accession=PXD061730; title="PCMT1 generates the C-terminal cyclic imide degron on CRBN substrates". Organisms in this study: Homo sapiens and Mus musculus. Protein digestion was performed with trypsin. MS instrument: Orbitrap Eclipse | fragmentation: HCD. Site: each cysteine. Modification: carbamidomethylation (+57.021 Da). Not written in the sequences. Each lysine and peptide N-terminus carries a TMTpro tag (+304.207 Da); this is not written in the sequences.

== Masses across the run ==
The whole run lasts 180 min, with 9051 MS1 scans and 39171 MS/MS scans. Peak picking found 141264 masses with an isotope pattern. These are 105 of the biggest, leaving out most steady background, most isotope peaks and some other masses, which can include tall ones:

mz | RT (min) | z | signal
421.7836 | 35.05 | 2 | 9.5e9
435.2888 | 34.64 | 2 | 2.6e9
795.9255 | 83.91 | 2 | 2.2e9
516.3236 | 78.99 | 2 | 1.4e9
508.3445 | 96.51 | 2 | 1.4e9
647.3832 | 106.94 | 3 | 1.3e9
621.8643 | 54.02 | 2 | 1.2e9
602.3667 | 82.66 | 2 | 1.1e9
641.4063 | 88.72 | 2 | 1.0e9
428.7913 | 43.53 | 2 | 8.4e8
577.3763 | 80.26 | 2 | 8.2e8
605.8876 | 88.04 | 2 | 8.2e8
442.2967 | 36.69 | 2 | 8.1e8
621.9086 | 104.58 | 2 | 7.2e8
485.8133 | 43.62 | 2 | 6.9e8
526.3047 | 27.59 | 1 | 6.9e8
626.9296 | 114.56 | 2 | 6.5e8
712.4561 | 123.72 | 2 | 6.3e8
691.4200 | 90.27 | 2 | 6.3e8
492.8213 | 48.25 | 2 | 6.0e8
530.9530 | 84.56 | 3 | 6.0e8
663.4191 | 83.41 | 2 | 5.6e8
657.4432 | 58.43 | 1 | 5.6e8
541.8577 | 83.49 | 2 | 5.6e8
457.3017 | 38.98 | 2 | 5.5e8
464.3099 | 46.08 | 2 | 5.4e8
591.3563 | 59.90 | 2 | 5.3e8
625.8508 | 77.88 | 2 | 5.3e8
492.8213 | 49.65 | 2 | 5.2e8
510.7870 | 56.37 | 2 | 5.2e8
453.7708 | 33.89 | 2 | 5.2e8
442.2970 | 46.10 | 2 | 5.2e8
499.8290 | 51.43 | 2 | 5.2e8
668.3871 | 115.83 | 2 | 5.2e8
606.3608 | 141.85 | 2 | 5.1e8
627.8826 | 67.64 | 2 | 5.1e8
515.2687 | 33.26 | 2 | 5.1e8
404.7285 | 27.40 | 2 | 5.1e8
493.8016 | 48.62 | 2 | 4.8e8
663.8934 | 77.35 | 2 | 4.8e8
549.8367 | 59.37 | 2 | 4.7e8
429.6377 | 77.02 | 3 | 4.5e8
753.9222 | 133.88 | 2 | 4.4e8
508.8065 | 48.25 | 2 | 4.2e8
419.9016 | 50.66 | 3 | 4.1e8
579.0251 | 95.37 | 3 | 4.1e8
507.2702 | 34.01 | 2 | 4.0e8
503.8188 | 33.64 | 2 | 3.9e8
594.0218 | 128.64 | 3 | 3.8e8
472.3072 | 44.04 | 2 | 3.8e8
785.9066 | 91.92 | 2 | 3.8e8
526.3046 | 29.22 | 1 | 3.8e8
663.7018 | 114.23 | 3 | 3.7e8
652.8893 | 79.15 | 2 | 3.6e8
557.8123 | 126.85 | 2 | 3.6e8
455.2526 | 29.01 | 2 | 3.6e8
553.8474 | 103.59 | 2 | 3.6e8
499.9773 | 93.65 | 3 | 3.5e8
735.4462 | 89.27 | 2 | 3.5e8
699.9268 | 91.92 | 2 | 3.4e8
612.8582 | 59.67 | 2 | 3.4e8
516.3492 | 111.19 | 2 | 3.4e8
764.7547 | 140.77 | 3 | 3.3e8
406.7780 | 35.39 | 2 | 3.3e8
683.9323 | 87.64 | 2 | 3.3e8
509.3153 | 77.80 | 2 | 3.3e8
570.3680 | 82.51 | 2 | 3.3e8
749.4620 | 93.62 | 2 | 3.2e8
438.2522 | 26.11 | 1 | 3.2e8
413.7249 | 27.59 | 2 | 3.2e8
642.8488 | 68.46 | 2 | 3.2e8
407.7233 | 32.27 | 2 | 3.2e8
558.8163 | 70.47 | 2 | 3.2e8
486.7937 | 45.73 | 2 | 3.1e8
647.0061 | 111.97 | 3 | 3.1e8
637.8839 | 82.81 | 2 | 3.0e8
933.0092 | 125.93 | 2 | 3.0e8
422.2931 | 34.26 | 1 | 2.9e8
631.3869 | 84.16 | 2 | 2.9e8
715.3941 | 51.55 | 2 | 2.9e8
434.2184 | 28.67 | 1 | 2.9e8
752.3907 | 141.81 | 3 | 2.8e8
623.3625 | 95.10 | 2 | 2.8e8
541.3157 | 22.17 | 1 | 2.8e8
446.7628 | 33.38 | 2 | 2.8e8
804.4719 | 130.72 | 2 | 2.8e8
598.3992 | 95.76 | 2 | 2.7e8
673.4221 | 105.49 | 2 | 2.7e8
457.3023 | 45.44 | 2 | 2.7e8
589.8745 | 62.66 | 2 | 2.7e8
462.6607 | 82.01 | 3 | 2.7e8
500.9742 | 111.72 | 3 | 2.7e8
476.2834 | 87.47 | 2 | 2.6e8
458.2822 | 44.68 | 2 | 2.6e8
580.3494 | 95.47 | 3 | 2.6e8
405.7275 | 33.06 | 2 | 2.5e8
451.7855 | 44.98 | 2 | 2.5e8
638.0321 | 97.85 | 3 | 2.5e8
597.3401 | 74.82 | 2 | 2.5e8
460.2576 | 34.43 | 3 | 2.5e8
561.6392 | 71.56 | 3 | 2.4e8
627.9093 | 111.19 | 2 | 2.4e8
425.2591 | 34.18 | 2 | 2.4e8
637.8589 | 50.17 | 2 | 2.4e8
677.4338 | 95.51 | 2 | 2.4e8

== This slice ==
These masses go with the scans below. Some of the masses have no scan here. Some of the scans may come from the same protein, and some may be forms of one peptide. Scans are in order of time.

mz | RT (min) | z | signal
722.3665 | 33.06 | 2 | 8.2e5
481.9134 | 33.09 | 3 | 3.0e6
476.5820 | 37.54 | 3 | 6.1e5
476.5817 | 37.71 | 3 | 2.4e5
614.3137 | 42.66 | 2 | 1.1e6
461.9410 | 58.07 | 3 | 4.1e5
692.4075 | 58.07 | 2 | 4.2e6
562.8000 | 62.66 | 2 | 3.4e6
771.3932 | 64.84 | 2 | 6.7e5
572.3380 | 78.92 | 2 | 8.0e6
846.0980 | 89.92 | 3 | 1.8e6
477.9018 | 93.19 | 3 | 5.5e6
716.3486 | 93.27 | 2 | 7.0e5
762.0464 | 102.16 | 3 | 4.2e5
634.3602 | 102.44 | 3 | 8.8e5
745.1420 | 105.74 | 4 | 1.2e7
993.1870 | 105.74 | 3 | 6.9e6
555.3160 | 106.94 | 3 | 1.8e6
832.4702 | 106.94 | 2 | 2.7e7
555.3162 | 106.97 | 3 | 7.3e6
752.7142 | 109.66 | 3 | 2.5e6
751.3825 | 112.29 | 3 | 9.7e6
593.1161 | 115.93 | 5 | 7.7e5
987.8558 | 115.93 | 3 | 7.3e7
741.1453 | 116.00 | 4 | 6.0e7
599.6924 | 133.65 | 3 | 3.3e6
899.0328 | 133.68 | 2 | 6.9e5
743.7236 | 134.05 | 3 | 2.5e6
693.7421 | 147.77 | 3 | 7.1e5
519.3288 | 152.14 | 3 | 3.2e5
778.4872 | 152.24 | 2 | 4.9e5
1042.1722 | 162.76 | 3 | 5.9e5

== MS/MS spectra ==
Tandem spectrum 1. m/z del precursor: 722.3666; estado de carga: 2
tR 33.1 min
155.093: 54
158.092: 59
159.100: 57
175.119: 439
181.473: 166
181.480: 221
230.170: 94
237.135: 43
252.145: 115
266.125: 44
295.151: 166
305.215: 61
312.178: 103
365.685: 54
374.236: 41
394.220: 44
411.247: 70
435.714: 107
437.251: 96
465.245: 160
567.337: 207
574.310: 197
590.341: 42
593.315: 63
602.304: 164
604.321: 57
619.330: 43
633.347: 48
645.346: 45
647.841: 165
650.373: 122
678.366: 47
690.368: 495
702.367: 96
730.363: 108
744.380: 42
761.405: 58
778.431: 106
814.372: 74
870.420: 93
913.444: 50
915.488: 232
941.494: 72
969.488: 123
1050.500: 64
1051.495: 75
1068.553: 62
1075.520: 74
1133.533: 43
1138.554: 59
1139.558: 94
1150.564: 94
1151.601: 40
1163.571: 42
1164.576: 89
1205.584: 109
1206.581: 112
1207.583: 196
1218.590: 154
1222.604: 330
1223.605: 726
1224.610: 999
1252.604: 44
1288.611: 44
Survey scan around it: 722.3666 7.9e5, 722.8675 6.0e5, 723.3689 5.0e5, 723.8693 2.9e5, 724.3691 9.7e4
Call: CHQM[+15.9949]GVVHR 0.99
Labelled peaks:
y1-17: 158.092
y1: 175.119
y2-17: 295.151
cleaved tag: 305.215
y2: 312.178
y3-17: 394.220
y3: 411.247
a1: 437.251
b1: 465.245
y5: 567.337
a2: 574.310
b2: 602.304
y6-64: 650.373
prec-64^2: 690.368
a3: 702.367
b3: 730.363
y7-64: 778.431
b5-64: 870.420
y8-64: 915.488
b6-64: 969.488
b7-64: 1068.553

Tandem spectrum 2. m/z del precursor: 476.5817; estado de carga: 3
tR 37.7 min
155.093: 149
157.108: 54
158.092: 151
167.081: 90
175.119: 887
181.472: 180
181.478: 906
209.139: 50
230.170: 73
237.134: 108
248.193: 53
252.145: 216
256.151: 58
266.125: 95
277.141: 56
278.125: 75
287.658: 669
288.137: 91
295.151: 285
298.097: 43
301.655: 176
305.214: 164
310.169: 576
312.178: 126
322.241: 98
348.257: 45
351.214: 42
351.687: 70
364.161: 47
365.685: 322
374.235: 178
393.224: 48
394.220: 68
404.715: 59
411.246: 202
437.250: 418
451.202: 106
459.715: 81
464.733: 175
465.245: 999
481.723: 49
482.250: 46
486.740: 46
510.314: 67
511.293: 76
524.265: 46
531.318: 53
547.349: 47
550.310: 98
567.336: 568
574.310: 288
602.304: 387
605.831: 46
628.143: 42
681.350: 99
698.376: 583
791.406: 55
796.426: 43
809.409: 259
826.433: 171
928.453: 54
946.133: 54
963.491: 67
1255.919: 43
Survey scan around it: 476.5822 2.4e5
Relative to scan 1, the neutral mass is about 16.00 Da lighter. Recurring here: scan 1's b1, b2, y1, y2, y3 and y5.
Call: CHQMGVVHR 0.99
Labelled peaks:
y1-18: 157.108
y1-17: 158.092
y1: 175.119
int. VH-28: 209.139
int. VH: 237.134
int. HQ: 266.125
int. MGV: 288.137
y2-17: 295.151
b2^2: 301.655
cleaved tag: 305.214
y2: 312.178
b3^2: 365.685
int. GVVH: 393.224
y3-17: 394.220
y3: 411.246
a1: 437.250
b5-17^2: 451.202
b5^2: 459.715
b1: 465.245
y8^2: 482.250
y4: 510.314
y5-17: 550.310
y5: 567.336
a2: 574.310
b2: 602.304
y6-17: 681.350
y6: 698.376
y7-17: 809.409
y7: 826.433
y8: 963.491

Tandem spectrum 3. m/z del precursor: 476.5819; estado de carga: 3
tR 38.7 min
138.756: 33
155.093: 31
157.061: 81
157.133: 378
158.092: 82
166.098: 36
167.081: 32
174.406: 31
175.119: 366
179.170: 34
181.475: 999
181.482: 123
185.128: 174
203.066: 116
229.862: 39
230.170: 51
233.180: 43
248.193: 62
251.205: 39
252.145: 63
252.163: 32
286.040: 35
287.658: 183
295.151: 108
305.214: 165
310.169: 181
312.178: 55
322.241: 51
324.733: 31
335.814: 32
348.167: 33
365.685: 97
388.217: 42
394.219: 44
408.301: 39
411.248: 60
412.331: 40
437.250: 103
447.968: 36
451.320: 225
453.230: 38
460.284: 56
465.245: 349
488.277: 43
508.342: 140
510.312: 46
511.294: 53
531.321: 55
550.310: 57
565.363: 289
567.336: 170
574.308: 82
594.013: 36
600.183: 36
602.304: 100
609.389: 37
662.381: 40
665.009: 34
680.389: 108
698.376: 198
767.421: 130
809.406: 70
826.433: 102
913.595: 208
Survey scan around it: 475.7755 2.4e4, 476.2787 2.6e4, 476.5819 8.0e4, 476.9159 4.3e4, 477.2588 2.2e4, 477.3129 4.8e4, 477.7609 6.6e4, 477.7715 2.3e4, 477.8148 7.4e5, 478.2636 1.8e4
The same precursor as scan 2. Shared peaks include scan 2's b3^2, y1, y2, y3, y4, y5, y6 and y7.
Call: CHQMGVVHR 0.99
Labelled peaks:
y1-17: 158.092
y1: 175.119
y2-17: 295.151
cleaved tag: 305.214
y2: 312.178
b3^2: 365.685
y3-17: 394.219
y3: 411.248
a1: 437.250
b1: 465.245
y4: 510.312
y5-17: 550.310
y5: 567.336
a2: 574.308
b2: 602.304
y6: 698.376
y7-17: 809.406
y7: 826.433

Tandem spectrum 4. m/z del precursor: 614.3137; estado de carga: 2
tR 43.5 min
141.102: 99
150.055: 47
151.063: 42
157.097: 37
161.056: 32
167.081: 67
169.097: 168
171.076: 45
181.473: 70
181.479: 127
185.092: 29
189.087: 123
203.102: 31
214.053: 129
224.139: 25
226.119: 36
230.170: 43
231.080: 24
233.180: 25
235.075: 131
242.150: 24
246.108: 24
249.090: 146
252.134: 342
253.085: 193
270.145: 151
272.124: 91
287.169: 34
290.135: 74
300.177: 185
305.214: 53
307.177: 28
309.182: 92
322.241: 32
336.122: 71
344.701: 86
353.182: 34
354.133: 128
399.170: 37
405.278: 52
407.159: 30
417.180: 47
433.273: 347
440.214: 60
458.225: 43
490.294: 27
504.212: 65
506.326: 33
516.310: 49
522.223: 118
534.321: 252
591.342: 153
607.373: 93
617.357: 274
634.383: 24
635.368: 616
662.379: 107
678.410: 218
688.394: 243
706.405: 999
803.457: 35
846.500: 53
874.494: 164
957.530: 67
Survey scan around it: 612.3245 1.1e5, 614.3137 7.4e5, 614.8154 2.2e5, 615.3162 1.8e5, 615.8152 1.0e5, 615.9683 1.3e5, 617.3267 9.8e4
Call: QTTAPATM[+15.9949]S 0.99
Labelled peaks:
int. AP-28: 141.102
int. AP: 169.097
int. TT-18: 185.092
y2-64: 189.087
int. TT: 203.102
int. TM[+15.9949]-18: 231.080
y2-18: 235.075
int. TM[+15.9949]: 249.090
int. TAP-18: 252.134
y2: 253.085
int. TAP: 270.145
y3-64: 290.135
cleaved tag: 305.214
y3-18: 336.122
y3: 354.133
a1: 405.278
y4-18: 407.159
int. PATM[+15.9949]: 417.180
b1: 433.273
y5-64: 458.225
y5-18: 504.212
a2: 506.326
b2-18: 516.310
y5: 522.223
b2: 534.321
a3: 607.373
b3-18: 617.357
b3: 635.368
a4: 678.410
b4-18: 688.394
b4: 706.405
b5: 803.457
a6: 846.500
b6: 874.494
b7-18: 957.530

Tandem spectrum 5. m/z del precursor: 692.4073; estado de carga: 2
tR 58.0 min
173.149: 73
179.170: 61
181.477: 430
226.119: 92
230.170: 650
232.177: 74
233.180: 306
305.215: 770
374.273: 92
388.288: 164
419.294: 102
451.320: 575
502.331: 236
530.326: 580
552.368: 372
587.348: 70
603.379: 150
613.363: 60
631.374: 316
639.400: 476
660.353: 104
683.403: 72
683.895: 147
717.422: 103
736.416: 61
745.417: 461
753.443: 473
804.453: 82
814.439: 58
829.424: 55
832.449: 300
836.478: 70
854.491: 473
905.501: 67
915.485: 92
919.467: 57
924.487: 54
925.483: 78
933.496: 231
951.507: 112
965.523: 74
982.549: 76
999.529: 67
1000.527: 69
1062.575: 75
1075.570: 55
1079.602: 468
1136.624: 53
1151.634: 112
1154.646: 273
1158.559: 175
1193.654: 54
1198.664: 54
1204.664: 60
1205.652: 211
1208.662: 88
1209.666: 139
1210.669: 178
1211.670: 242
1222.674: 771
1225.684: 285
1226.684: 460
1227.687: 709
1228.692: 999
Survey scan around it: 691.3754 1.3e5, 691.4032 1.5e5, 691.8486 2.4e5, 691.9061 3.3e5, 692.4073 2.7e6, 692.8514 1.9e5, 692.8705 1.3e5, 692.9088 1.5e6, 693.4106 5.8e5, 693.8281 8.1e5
Call: PQTNSTK 0.99
Labelled peaks:
cleaved tag: 305.215
a1: 374.273
y1: 451.320
a2: 502.331
b2: 530.326
y2: 552.368
a3: 603.379
b3-18: 613.363
b3: 631.374
y3: 639.400
prec-18^2: 683.403
prec-17^2: 683.895
a4: 717.422
y4-17: 736.416
b4: 745.417
y4: 753.443
a5: 804.453
b5-18: 814.439
b5: 832.449
y5-18: 836.478
y5: 854.491
a6: 905.501
b6-18: 915.485
b6: 933.496
y6-17: 965.523
y6: 982.549

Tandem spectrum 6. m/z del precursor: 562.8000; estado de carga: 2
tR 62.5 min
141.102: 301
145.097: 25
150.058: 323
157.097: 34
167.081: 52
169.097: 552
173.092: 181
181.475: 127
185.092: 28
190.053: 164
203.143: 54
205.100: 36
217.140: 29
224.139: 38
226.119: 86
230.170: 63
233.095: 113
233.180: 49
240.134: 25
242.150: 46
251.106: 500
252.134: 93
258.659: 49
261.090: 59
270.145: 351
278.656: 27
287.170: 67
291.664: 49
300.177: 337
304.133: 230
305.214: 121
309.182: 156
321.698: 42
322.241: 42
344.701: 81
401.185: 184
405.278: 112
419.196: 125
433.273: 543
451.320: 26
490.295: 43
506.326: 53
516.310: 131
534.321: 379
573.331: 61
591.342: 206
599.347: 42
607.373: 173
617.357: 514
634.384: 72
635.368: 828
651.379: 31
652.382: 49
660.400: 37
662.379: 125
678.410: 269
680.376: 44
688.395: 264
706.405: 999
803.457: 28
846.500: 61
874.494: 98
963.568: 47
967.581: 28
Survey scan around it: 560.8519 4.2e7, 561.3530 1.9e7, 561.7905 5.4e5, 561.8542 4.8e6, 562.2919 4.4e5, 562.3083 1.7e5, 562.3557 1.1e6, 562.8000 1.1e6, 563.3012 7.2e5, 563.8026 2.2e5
Relative to scan 4, this peptide measures about 103.03 Da lighter. Recurring here: scan 4's b1, b2, b3, b4, b5 and b6. Shifted by that mass: scan 4's y2 to 150.058 (y1 here), y3 to 251.106 (y2 here), y5 to 419.196 (y4 here).
Call: QTTAPATM 0.99
Labelled peaks:
int. AP-28: 141.102
int. TA-28: 145.097
y1: 150.058
int. AP: 169.097
int. TA: 173.092
y2-18: 233.095
int. APA: 240.134
y2: 251.106
int. TAP-18: 252.134
int. TAP: 270.145
y3-18: 304.133
cleaved tag: 305.214
y4-18: 401.185
a1: 405.278
y4: 419.196
b1: 433.273
a2: 506.326
b2-18: 516.310
b2: 534.321
a3: 607.373
b3-18: 617.357
b3: 635.368
a4: 678.410
b4-18: 688.395
b4: 706.405
b5: 803.457
a6: 846.500
b6: 874.494

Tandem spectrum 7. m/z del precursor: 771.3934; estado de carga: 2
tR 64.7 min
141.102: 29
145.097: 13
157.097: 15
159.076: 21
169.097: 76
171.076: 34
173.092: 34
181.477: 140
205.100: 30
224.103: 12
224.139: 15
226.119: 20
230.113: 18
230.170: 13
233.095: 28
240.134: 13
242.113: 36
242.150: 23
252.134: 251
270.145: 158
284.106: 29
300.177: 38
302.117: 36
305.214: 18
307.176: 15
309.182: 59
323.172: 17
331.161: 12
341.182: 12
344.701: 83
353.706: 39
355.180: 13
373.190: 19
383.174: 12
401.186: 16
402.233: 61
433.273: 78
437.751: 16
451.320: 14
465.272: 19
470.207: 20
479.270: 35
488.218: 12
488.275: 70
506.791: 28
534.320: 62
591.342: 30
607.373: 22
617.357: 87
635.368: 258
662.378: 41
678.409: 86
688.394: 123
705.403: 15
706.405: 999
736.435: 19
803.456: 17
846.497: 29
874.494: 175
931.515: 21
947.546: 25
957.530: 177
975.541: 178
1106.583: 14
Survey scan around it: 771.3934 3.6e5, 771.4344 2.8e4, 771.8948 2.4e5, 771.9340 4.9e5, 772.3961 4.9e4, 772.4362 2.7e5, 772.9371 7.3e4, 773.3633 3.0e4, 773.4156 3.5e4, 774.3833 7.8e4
Against scan 6, the neutral mass is about 417.19 Da heavier. Shared peaks include that scan's b1, b2, b3, b4, b5 and b6.
Call: QTTAPATMSTAAS 0.99
Labelled peaks:
int. AP-28: 141.102
int. TA-28: 145.097
y2-18: 159.076
int. AP: 169.097
int. TA: 173.092
int. TM-28: 205.100
y3-18: 230.113
int. TM: 233.095
int. APA: 240.134
int. TAP-18: 252.134
int. TAP: 270.145
cleaved tag: 305.214
y4-18: 331.161
int. TAPA: 341.182
int. PATM: 401.186
b1: 433.273
int. PATMS: 488.218
b2: 534.320
a3: 607.373
b3-18: 617.357
b3: 635.368
a4: 678.409
b4-18: 688.394
b4: 706.405
b5: 803.456
a6: 846.497
b6: 874.494
a7: 947.546
b7-18: 957.530
b7: 975.541
b8: 1106.583

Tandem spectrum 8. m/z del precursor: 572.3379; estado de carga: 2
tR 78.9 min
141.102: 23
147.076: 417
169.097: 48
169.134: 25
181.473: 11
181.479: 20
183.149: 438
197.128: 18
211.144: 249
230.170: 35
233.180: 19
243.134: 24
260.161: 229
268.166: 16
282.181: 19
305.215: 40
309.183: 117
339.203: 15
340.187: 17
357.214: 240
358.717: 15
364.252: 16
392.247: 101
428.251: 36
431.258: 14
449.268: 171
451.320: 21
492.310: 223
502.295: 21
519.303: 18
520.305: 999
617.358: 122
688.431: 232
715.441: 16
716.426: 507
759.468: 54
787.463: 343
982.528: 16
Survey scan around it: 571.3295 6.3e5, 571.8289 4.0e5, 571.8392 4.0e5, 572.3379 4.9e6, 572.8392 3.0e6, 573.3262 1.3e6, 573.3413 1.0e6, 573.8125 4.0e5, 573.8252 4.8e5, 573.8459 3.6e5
Call: SGAPVAPLQ 0.99
Labelled peaks:
int. AP-28: 141.102
y1: 147.076
int. AP: 169.097
int. PV-28: 169.134
int. PL-28: 183.149
int. PV: 197.128
int. PL: 211.144
y2-17: 243.134
y2: 260.161
int. APV: 268.166
int. APL: 282.181
cleaved tag: 305.215
y3-18: 339.203
y3-17: 340.187
y3: 357.214
a1: 364.252
b1: 392.247
y4: 428.251
b2-18: 431.258
b2: 449.268
a3: 492.310
b3-18: 502.295
b3: 520.305
b4: 617.358
a5: 688.431
b5: 716.426
a6: 759.468
b6: 787.463

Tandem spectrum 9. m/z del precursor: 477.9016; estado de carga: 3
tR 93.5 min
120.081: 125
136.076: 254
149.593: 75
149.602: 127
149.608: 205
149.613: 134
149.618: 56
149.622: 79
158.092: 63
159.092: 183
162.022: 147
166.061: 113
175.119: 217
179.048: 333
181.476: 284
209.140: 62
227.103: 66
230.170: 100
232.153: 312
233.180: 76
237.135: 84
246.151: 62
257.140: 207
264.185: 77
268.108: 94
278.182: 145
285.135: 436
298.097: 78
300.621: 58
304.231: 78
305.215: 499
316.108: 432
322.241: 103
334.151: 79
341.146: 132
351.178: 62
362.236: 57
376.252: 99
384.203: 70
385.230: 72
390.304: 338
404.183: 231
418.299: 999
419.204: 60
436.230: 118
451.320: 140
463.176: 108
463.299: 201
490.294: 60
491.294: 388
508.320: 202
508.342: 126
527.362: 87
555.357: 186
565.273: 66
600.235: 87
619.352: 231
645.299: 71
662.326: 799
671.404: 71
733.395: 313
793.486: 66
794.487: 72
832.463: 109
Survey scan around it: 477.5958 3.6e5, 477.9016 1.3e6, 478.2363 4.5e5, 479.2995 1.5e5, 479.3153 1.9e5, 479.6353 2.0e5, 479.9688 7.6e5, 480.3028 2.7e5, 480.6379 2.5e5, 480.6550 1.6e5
Call: WQNVHFHC 0.99
Labelled peaks:
Imm-F: 120.081
Imm-W: 159.092
y1: 179.048
y2-18: 298.097
y4^2: 300.621
cleaved tag: 305.215
y2: 316.108
int. NVH: 351.178
int. VHF: 384.203
y3: 463.176
a1: 463.299
b1: 491.294
y4: 600.235
b2: 619.352
b3: 733.395
b4: 832.463

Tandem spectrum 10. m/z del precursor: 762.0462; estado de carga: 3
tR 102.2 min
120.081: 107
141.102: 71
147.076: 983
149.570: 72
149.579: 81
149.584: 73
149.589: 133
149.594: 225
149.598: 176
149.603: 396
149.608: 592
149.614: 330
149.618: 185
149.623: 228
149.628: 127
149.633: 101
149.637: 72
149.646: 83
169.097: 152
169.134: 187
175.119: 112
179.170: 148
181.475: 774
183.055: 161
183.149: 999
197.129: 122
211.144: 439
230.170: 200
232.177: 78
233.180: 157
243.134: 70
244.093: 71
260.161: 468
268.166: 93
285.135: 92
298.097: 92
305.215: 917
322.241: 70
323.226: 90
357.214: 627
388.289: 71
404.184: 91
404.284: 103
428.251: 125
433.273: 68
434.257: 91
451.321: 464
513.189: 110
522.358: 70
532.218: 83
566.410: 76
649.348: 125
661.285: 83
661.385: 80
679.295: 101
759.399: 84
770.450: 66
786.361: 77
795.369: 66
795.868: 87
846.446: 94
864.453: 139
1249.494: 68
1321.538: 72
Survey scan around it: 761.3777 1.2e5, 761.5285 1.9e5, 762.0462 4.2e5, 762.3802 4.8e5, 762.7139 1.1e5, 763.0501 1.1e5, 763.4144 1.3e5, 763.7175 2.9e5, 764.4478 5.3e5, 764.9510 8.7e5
Call: W[+31.9898]QNVHFHCSGAPVAPLQ 0.35
Labelled peaks:
Imm-F: 120.081
y1: 147.076
y2-17: 243.134
y2: 260.161
int. APV: 268.166
cleaved tag: 305.215
y3: 357.214
y4: 428.251
b10-18^2: 786.361
b10^2: 795.369
b10^2 M+1: 795.868
b4-18: 846.446
b4: 864.453

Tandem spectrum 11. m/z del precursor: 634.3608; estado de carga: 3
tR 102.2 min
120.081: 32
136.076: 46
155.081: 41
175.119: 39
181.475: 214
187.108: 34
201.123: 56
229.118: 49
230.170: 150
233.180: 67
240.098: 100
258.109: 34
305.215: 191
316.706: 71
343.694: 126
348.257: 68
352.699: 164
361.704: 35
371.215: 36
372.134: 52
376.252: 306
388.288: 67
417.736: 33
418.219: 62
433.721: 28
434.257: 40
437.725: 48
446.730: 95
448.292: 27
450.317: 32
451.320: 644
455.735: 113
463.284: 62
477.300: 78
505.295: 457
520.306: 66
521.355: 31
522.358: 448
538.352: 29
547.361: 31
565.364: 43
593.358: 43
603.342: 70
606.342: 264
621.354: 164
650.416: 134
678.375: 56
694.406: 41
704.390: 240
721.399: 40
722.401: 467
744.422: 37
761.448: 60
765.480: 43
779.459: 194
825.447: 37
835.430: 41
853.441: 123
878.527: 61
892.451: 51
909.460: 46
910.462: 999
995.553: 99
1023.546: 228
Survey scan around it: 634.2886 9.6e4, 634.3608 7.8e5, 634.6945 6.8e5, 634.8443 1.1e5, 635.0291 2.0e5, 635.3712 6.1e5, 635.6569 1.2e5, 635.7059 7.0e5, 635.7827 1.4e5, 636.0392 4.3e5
Call: ASGTTMGLVEQAK 0.99
Labelled peaks:
int. VE-28: 201.123
int. VE: 229.118
int. EQ-18: 240.098
int. EQ: 258.109
cleaved tag: 305.215
a1: 348.257
b1: 376.252
y1: 451.320
b2: 463.284
b3: 520.306
y2: 522.358
a4: 593.358
b4-18: 603.342
b4: 621.354
y3: 650.416
a5: 694.406
b5-18: 704.390
b5: 722.401
y4-18: 761.448
y4: 779.459
a6: 825.447
b6-18: 835.430
b6: 853.441
y5: 878.527
b7-18: 892.451
b7: 910.462
a8: 995.553
b8: 1023.546

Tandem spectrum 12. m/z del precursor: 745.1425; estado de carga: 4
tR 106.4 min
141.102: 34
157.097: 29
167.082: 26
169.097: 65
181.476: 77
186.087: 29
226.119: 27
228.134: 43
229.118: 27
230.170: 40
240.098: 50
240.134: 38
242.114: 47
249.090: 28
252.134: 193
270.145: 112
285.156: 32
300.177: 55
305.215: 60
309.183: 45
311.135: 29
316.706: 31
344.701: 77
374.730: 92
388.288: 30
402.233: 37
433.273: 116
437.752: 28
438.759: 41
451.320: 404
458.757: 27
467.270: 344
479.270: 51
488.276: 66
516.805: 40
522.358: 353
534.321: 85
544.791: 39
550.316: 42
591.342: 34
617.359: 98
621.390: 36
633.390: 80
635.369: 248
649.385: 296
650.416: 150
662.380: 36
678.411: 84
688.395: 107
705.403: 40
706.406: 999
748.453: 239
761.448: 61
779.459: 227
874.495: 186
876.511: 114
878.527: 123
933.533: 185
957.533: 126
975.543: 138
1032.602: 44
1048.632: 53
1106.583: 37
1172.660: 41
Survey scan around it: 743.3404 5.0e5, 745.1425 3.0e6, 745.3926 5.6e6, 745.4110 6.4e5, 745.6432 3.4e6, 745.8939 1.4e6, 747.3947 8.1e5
Relative to scan 4, the neutral mass is about 1749.93 Da heavier. Recurring here: scan 4's b1, b2, b3, b4 and b6.
Call: QTTAPATMSTAASGTTM[+15.9949]GLVEQAK 0.85; or QTTAPATM[+15.9949]STAASGTTMGLVEQAK 0.10
Labelled peaks, taking the likeliest candidate:
int. AP-28: 141.102
int. AP: 169.097
int. VE: 229.118
int. APA: 240.134
int. TM[+15.9949]: 249.090
int. TAP-18: 252.134
int. TAP: 270.145
cleaved tag: 305.215
b1: 433.273
y1: 451.320
y2: 522.358
b2: 534.321
b3-18: 617.359
y3-17: 633.390
b3: 635.369
y3: 650.416
a4: 678.411
b4-18: 688.395
b4: 706.406
y4-18: 761.448
y4: 779.459
b6: 874.495
y5: 878.527
b7-18: 957.533
b7: 975.543
y7: 1048.632
b8: 1106.583

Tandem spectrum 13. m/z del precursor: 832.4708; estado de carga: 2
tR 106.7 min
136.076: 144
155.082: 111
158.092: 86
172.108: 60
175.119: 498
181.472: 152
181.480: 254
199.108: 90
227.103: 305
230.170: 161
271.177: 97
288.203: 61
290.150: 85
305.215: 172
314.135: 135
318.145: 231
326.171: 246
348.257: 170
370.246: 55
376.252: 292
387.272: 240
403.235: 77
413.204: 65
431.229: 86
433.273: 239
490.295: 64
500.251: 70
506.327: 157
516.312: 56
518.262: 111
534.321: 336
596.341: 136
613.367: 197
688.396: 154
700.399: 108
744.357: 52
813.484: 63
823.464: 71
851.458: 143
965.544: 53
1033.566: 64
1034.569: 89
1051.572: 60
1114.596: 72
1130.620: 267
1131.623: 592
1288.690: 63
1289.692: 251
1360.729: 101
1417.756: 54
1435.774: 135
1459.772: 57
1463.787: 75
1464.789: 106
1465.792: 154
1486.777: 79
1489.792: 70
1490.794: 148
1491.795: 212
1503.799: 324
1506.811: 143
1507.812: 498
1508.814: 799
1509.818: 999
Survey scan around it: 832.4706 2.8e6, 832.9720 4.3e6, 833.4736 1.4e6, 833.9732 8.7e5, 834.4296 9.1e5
Call: AGTPGYLSPEVLR 0.99
Labelled peaks:
Imm-Y: 136.076
y1-17: 158.092
y1: 175.119
y2-17: 271.177
y2: 288.203
cleaved tag: 305.215
int. SPE: 314.135
int. PGY: 318.145
int. PEV: 326.171
a1: 348.257
y3-17: 370.246
b1: 376.252
y3: 387.272
int. SPEV: 413.204
int. PGYL: 431.229
b2: 433.273
a3: 506.327
y4: 516.312
int. PGYLS: 518.262
b3: 534.321
y5-17: 596.341
y5: 613.367
b5: 688.396
y6: 700.399
y7: 813.484
prec-18^2: 823.464
b6: 851.458
y9: 1033.566
b8: 1051.572
y10: 1130.620
y12: 1288.690

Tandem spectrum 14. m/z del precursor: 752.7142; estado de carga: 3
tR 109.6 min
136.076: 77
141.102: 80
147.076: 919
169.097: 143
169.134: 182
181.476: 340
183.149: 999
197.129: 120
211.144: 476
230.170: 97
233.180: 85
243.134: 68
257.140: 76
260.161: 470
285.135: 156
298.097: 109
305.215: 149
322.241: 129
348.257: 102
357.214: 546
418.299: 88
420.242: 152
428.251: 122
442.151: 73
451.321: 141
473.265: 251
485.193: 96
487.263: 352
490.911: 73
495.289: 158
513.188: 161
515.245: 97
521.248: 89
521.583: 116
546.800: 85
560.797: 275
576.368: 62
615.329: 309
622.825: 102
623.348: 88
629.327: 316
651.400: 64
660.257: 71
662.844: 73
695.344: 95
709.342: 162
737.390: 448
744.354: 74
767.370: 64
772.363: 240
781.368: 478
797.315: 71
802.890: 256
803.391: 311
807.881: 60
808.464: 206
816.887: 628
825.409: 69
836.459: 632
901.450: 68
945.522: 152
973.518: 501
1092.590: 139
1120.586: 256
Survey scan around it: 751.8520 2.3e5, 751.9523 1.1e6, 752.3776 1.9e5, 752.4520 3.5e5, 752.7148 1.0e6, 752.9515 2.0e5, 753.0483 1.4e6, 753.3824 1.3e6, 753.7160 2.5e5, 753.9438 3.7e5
Relative to scan 8, this peptide measures about 1112.46 Da heavier. The peaks in common include that scan's y1, y2, y3 and y4.
Call: W[+3.9949]QNVHFHCSGAPVAPLQ 0.90
Labelled peaks:
int. AP-28: 141.102
y1: 147.076
int. AP: 169.097
int. PV-28: 169.134
int. PL-28: 183.149
int. PV: 197.129
int. PL: 211.144
y2-17: 243.134
int. HF-28: 257.140
y2: 260.161
int. HF: 285.135
int. HC: 298.097
cleaved tag: 305.215
y3: 357.214
y4: 428.251
int. HCSG: 442.151
b5^2: 487.263
b1: 495.289
b6^2: 560.797
b2: 623.348
b7^2: 629.327
b8^2: 709.342
b3: 737.390
b10-18^2: 772.363
b10^2: 781.368
b11-18^2: 807.881
a4: 808.464
b11^2: 816.887
b4: 836.459
a5: 945.522
b5: 973.518
a6: 1092.590
b6: 1120.586

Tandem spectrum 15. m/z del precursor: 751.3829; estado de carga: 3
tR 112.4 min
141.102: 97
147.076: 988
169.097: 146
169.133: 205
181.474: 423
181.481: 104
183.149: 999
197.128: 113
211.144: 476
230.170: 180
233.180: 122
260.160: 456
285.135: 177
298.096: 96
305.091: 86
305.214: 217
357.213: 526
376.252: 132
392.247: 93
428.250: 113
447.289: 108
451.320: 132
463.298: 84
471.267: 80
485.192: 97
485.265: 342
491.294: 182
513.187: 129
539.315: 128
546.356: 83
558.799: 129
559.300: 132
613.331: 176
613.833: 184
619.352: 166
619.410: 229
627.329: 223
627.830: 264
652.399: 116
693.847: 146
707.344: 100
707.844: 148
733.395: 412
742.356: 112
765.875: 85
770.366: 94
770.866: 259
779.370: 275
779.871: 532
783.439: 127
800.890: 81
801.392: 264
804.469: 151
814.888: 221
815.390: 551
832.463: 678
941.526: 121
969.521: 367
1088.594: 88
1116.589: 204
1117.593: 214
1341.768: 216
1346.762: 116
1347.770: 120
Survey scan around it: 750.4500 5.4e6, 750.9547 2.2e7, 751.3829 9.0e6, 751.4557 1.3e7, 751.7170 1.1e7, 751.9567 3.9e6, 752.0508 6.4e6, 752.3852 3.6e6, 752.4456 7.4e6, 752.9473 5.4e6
Relative to scan 14, this peptide measures about 3.99 Da lighter. The peaks in common include that scan's y1, y2, y3 and y4. Shifted by that mass: scan 14's b1 to 491.294, b2 to 619.352, b3 to 733.395, b4 to 832.463, b5 to 969.521.
Call: WQNVHFHCSGAPVAPLQ 0.99
Labelled peaks:
int. AP-28: 141.102
y1: 147.076
int. AP: 169.097
int. PV-28: 169.133
int. PL-28: 183.149
int. PV: 197.128
int. PL: 211.144
y2: 260.160
int. HF: 285.135
int. HC: 298.096
int. CSG: 305.091
cleaved tag: 305.214
y3: 357.213
y4: 428.250
a1: 463.298
b5^2: 485.265
b1: 491.294
b6^2: 558.799
b6^2 M+1: 559.300
b2: 619.352
b7^2: 627.329
b7^2 M+1: 627.830
b8^2: 707.344
b8^2 M+1: 707.844
b3: 733.395
b10-18^2: 770.366
b10^2: 779.370
a4: 804.469
b11^2: 814.888
b4: 832.463
a5: 941.526
b5: 969.521
a6: 1088.594
b6: 1116.589
b6 M+1: 1117.593

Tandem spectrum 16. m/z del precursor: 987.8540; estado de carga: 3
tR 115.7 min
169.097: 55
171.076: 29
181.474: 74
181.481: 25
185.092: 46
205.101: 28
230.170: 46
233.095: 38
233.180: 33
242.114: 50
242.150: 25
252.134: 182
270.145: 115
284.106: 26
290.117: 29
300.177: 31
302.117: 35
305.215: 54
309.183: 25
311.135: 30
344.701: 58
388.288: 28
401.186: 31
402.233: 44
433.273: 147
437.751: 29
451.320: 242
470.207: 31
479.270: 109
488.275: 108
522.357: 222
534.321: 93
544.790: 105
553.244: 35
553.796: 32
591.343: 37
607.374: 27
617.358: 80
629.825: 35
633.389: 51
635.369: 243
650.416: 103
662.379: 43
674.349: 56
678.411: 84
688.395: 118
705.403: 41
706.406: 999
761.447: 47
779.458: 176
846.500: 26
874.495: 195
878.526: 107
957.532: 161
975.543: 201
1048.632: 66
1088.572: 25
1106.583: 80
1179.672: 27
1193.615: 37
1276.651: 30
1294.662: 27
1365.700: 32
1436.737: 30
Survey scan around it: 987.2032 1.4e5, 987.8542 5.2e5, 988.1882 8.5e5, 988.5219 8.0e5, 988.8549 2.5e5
Relative to scan 12, the neutral mass is about 16.00 Da lighter. Shared peaks include that scan's b7, b8, y1, y2, y3, y4, y5 and y7.
Call: QTTAPATMSTAASGTTMGLVEQAK 0.99
Labelled peaks:
int. AP: 169.097
int. TM-28: 205.101
int. TM: 233.095
int. TAP-18: 252.134
int. TAP: 270.145
int. TMG: 290.117
cleaved tag: 305.215
int. PATM: 401.186
b1: 433.273
y1: 451.320
y2: 522.357
b2: 534.321
a3: 607.374
b3-18: 617.358
y3-17: 633.389
b3: 635.369
y3: 650.416
a4: 678.411
b4-18: 688.395
b4: 706.406
y4-18: 761.447
y4: 779.458
a6: 846.500
b6: 874.495
y5: 878.526
b7-18: 957.532
b7: 975.543
y7: 1048.632
b8-18: 1088.572
b8: 1106.583
y8: 1179.672
b9: 1193.615
b10-18: 1276.651
b10: 1294.662
b11: 1365.700
b12: 1436.737

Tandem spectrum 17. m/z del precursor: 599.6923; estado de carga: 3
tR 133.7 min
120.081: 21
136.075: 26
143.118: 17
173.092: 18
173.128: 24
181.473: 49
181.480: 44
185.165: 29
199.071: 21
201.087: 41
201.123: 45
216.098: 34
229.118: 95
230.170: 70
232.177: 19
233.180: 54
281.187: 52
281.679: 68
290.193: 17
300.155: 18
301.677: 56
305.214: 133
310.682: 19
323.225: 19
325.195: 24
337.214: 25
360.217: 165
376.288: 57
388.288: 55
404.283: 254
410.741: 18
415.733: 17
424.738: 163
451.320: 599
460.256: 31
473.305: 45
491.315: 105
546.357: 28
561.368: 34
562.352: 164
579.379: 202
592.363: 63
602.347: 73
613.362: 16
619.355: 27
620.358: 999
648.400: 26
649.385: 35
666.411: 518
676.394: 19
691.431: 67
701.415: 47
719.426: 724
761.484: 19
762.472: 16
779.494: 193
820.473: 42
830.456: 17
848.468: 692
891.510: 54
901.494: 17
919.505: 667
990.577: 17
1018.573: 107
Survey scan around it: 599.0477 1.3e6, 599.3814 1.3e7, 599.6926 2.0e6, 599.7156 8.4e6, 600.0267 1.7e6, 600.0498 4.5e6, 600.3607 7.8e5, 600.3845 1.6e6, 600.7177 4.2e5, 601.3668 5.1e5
Call: VSEVEAVLSQK 0.99
Labelled peaks:
int. EA-28: 173.092
int. LS-28: 173.128
int. EA: 201.087
int. LS: 201.123
int. SQ: 216.098
int. EV: 229.118
y2-17^2: 281.679
y2^2: 290.193
int. VEA: 300.155
cleaved tag: 305.214
y3-17^2: 325.195
a1: 376.288
b1: 404.283
y1: 451.320
b2-18: 473.305
b2: 491.315
y2-18: 561.368
y2-17: 562.352
y2: 579.379
a3: 592.363
b3-18: 602.347
b3: 620.358
y3-18: 648.400
y3-17: 649.385
y3: 666.411
a4: 691.431
b4-18: 701.415
b4: 719.426
y4-18: 761.484
y4-17: 762.472
y4: 779.494
a5: 820.473
b5-18: 830.456
b5: 848.468
a6: 891.510
b6-18: 901.494
b6: 919.505
a7: 990.577
b7: 1018.573

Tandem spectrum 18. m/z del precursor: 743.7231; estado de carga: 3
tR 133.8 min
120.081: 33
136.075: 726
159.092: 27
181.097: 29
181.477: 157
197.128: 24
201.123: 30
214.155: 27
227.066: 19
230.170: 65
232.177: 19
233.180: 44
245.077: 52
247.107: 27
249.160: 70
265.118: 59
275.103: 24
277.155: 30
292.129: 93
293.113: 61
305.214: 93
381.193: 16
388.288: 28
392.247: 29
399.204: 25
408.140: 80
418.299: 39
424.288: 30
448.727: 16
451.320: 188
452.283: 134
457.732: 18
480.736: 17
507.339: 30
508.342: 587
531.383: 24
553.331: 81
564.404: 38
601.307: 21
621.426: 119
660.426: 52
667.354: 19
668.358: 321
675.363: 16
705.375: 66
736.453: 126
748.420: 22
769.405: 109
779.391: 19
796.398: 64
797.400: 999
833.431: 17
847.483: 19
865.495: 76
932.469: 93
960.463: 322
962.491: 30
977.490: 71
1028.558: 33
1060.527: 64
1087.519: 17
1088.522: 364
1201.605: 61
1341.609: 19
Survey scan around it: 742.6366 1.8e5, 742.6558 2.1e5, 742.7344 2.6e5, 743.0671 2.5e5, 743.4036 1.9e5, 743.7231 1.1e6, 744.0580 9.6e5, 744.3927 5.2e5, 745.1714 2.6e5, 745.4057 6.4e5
Call: FTDEYQLYEDIGK 0.99
Labelled peaks:
Imm-F: 120.081
Imm-Y: 136.075
int. DE-18: 227.066
int. DE: 245.077
int. LY-28: 249.160
int. EY-28: 265.118
int. EY-18: 275.103
int. LY: 277.155
int. YQ: 292.129
int. EY: 293.113
cleaved tag: 305.214
int. DEY: 408.140
a1: 424.288
y1: 451.320
b1: 452.283
y2: 508.342
b2: 553.331
y3: 621.426
b3: 668.358
y4: 736.453
a4: 769.405
b4-18: 779.391
b4: 797.400
y5-18: 847.483
y5: 865.495
a5: 932.469
b5: 960.463
y6: 1028.558
a6: 1060.527
b6: 1088.522
b7: 1201.605

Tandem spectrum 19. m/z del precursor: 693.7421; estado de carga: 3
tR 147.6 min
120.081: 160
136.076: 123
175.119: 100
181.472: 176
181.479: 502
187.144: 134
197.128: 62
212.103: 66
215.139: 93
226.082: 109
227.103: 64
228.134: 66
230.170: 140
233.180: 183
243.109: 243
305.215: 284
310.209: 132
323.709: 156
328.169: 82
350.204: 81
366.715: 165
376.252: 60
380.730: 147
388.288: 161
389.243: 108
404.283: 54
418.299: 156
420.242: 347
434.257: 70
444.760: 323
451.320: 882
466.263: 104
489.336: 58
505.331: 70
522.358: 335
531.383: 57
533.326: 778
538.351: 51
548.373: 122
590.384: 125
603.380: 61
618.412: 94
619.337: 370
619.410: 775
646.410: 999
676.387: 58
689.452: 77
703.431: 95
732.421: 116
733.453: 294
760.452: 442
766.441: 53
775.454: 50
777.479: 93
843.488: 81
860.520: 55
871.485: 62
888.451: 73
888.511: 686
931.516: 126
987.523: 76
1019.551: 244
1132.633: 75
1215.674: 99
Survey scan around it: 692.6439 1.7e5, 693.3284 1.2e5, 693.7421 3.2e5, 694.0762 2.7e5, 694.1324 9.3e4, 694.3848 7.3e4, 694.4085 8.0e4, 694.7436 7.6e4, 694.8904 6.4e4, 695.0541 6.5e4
Call: N[+0.9840]LINQMLTINPAK 0.99
Labelled peaks:
int. LT-28: 187.144
int. LT-18: 197.128
int. NP: 212.103
int. LT: 215.139
int. IN: 228.134
int. NQ: 243.109
cleaved tag: 305.215
y3^2: 310.209
b1: 420.242
y1: 451.320
a2: 505.331
y2: 522.358
b2: 533.326
a3: 618.412
y3: 619.410
b3: 646.410
y4: 733.453
b4: 760.452
a5: 860.520
b5-17: 871.485
b5: 888.511
b6: 1019.551
b7: 1132.633
b8-18: 1215.674

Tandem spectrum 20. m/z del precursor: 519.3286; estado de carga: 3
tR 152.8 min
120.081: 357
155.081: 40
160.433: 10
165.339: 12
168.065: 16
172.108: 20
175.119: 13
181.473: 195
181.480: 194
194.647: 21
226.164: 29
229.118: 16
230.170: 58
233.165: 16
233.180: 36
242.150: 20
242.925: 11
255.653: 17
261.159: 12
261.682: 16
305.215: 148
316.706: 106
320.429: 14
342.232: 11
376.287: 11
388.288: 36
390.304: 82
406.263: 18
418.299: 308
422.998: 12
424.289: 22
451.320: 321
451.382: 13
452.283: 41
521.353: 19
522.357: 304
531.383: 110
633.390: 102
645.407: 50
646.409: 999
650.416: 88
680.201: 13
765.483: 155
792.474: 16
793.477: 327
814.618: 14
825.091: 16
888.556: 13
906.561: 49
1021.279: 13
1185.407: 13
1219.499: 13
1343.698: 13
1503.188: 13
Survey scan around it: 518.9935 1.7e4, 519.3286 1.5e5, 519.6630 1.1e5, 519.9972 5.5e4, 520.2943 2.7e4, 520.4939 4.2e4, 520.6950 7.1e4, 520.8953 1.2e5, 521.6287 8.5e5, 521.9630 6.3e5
Call: LIDFLQAK 0.99
Labelled peaks:
Imm-F: 120.081
y1^2: 226.164
int. ID: 229.118
int. FL-28: 233.165
int. LQ: 242.150
int. FL: 261.159
y2^2: 261.682
cleaved tag: 305.215
a1: 390.304
b1: 418.299
y1: 451.320
y2: 522.357
b2: 531.383
y3-17: 633.390
b3: 646.409
y3: 650.416
a4: 765.483
b4: 793.477
b5-18: 888.556
b5: 906.561

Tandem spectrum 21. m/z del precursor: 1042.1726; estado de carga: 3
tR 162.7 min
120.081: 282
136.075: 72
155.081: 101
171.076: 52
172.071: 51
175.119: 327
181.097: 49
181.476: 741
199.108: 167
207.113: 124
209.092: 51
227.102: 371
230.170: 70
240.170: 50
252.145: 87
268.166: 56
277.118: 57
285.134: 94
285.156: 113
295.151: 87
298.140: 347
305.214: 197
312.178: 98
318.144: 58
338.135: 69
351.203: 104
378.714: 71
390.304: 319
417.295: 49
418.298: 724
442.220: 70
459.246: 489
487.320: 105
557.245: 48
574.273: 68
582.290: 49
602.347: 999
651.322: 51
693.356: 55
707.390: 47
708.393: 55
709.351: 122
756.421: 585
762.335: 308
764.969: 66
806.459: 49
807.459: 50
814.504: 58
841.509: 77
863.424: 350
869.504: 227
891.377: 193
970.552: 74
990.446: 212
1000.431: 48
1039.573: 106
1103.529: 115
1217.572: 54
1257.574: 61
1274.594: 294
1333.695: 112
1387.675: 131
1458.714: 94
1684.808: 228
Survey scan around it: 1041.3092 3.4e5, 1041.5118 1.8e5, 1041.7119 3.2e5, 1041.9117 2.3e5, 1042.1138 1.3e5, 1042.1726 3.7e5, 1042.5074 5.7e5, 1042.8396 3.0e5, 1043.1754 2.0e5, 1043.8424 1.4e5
Call: ICDP[+15.9949]GLTSFEPEALGNLVEGMDFHR 0.65
Labelled peaks:
Imm-F: 120.081
int. P[+15.9949]G: 171.076
int. GN: 172.071
y1: 175.119
int. EP-28: 199.108
int. EP-18: 209.092
int. EP: 227.102
int. FE: 277.118
int. FH: 285.134
int. LGN: 285.156
y2-17: 295.151
int. PEA: 298.140
cleaved tag: 305.214
y2: 312.178
a1: 390.304
b1: 418.298
y3-17: 442.220
y3: 459.246
y4-17: 557.245
y4: 574.273
int. PEALGN: 582.290
b3: 693.356
y6: 762.335
b5: 863.424
y7: 891.377
y8: 990.446
y9: 1103.529
y10: 1217.572
y11-17: 1257.574
y11: 1274.594
y12: 1387.675
y13: 1458.714
y15: 1684.808

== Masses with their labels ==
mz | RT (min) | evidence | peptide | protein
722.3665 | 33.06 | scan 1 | CHQM[+15.9949]GVVHR | Camk2b (or a close relative)
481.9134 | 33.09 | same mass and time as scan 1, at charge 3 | CHQM[+15.9949]GVVHR | Camk2b (or a close relative)
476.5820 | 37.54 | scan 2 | CHQMGVVHR | Camk2b (or a close relative)
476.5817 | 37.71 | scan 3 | CHQMGVVHR | Camk2b (or a close relative)
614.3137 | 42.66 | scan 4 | QTTAPATM[+15.9949]S | Camk2b
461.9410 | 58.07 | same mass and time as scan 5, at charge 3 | PQTNSTK | Camk2b
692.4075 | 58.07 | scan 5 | PQTNSTK | Camk2b
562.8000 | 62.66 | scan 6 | QTTAPATM | Camk2b
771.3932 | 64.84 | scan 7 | QTTAPATMSTAAS | Camk2b
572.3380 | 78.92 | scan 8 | SGAPVAPLQ | Camk2b
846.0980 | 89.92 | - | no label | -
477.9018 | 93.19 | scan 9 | WQNVHFHC | Camk2b
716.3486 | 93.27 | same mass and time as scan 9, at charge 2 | WQNVHFHC | Camk2b
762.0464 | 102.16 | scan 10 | W[+31.9898]QNVHFHCSGAPVAPLQ (only a guess) | Camk2b, if the peptide is right
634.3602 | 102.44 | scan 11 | ASGTTMGLVEQAK | Camk2b
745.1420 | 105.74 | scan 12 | QTTAPATMSTAASGTTM[+15.9949]GLVEQAK (site uncertain) | Camk2b
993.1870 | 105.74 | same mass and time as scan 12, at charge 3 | QTTAPATMSTAASGTTM[+15.9949]GLVEQAK (site uncertain) | Camk2b
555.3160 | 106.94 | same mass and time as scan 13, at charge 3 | AGTPGYLSPEVLR | Camk2b (or a close relative)
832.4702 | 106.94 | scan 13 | AGTPGYLSPEVLR | Camk2b (or a close relative)
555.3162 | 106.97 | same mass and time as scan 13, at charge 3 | AGTPGYLSPEVLR | Camk2b (or a close relative)
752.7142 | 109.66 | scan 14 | W[+3.9949]QNVHFHCSGAPVAPLQ | Camk2b
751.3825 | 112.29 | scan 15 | WQNVHFHCSGAPVAPLQ | Camk2b
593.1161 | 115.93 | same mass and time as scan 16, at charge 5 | QTTAPATMSTAASGTTMGLVEQAK | Camk2b
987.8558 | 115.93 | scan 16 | QTTAPATMSTAASGTTMGLVEQAK | Camk2b
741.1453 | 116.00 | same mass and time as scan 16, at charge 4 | QTTAPATMSTAASGTTMGLVEQAK | Camk2b
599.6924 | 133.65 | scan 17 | VSEVEAVLSQK | Cit
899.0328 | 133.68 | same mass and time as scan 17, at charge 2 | VSEVEAVLSQK | Cit
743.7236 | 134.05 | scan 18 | FTDEYQLYEDIGK | Camk2b
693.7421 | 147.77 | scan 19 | N[+0.9840]LINQMLTINPAK | Camk2b (or a close relative)
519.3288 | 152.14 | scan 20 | LIDFLQAK | Cit
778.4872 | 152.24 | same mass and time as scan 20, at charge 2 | LIDFLQAK | Cit
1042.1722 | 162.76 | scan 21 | ICDP[+15.9949]GLTSFEPEALGNLVEGMDFHR (uncertain) | Camk2b, if the peptide is right

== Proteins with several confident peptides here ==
- Scans 1, 2, 3, 4, 5, 6, 7, 8, 9, 11, 12, 13, 14, 15, 16, 18 and 19: 13 peptides of Calcium/calmodulin-dependent protein kinase type II subunit beta (Camk2b, P28652). These scans cover residues 10-22, 127-135, 175-187, 247-259, 319-342, 354-360 and 526-542 of its 542 residues. 3 of the peptides could also come from a close relative. Scans 10 and 21 may belong here too.
- Scans 17 and 20: 2 peptides of Citron Rho-interacting kinase (Cit, P49025). These scans cover residues 478-488 and 1263-1270 of its 2055 residues.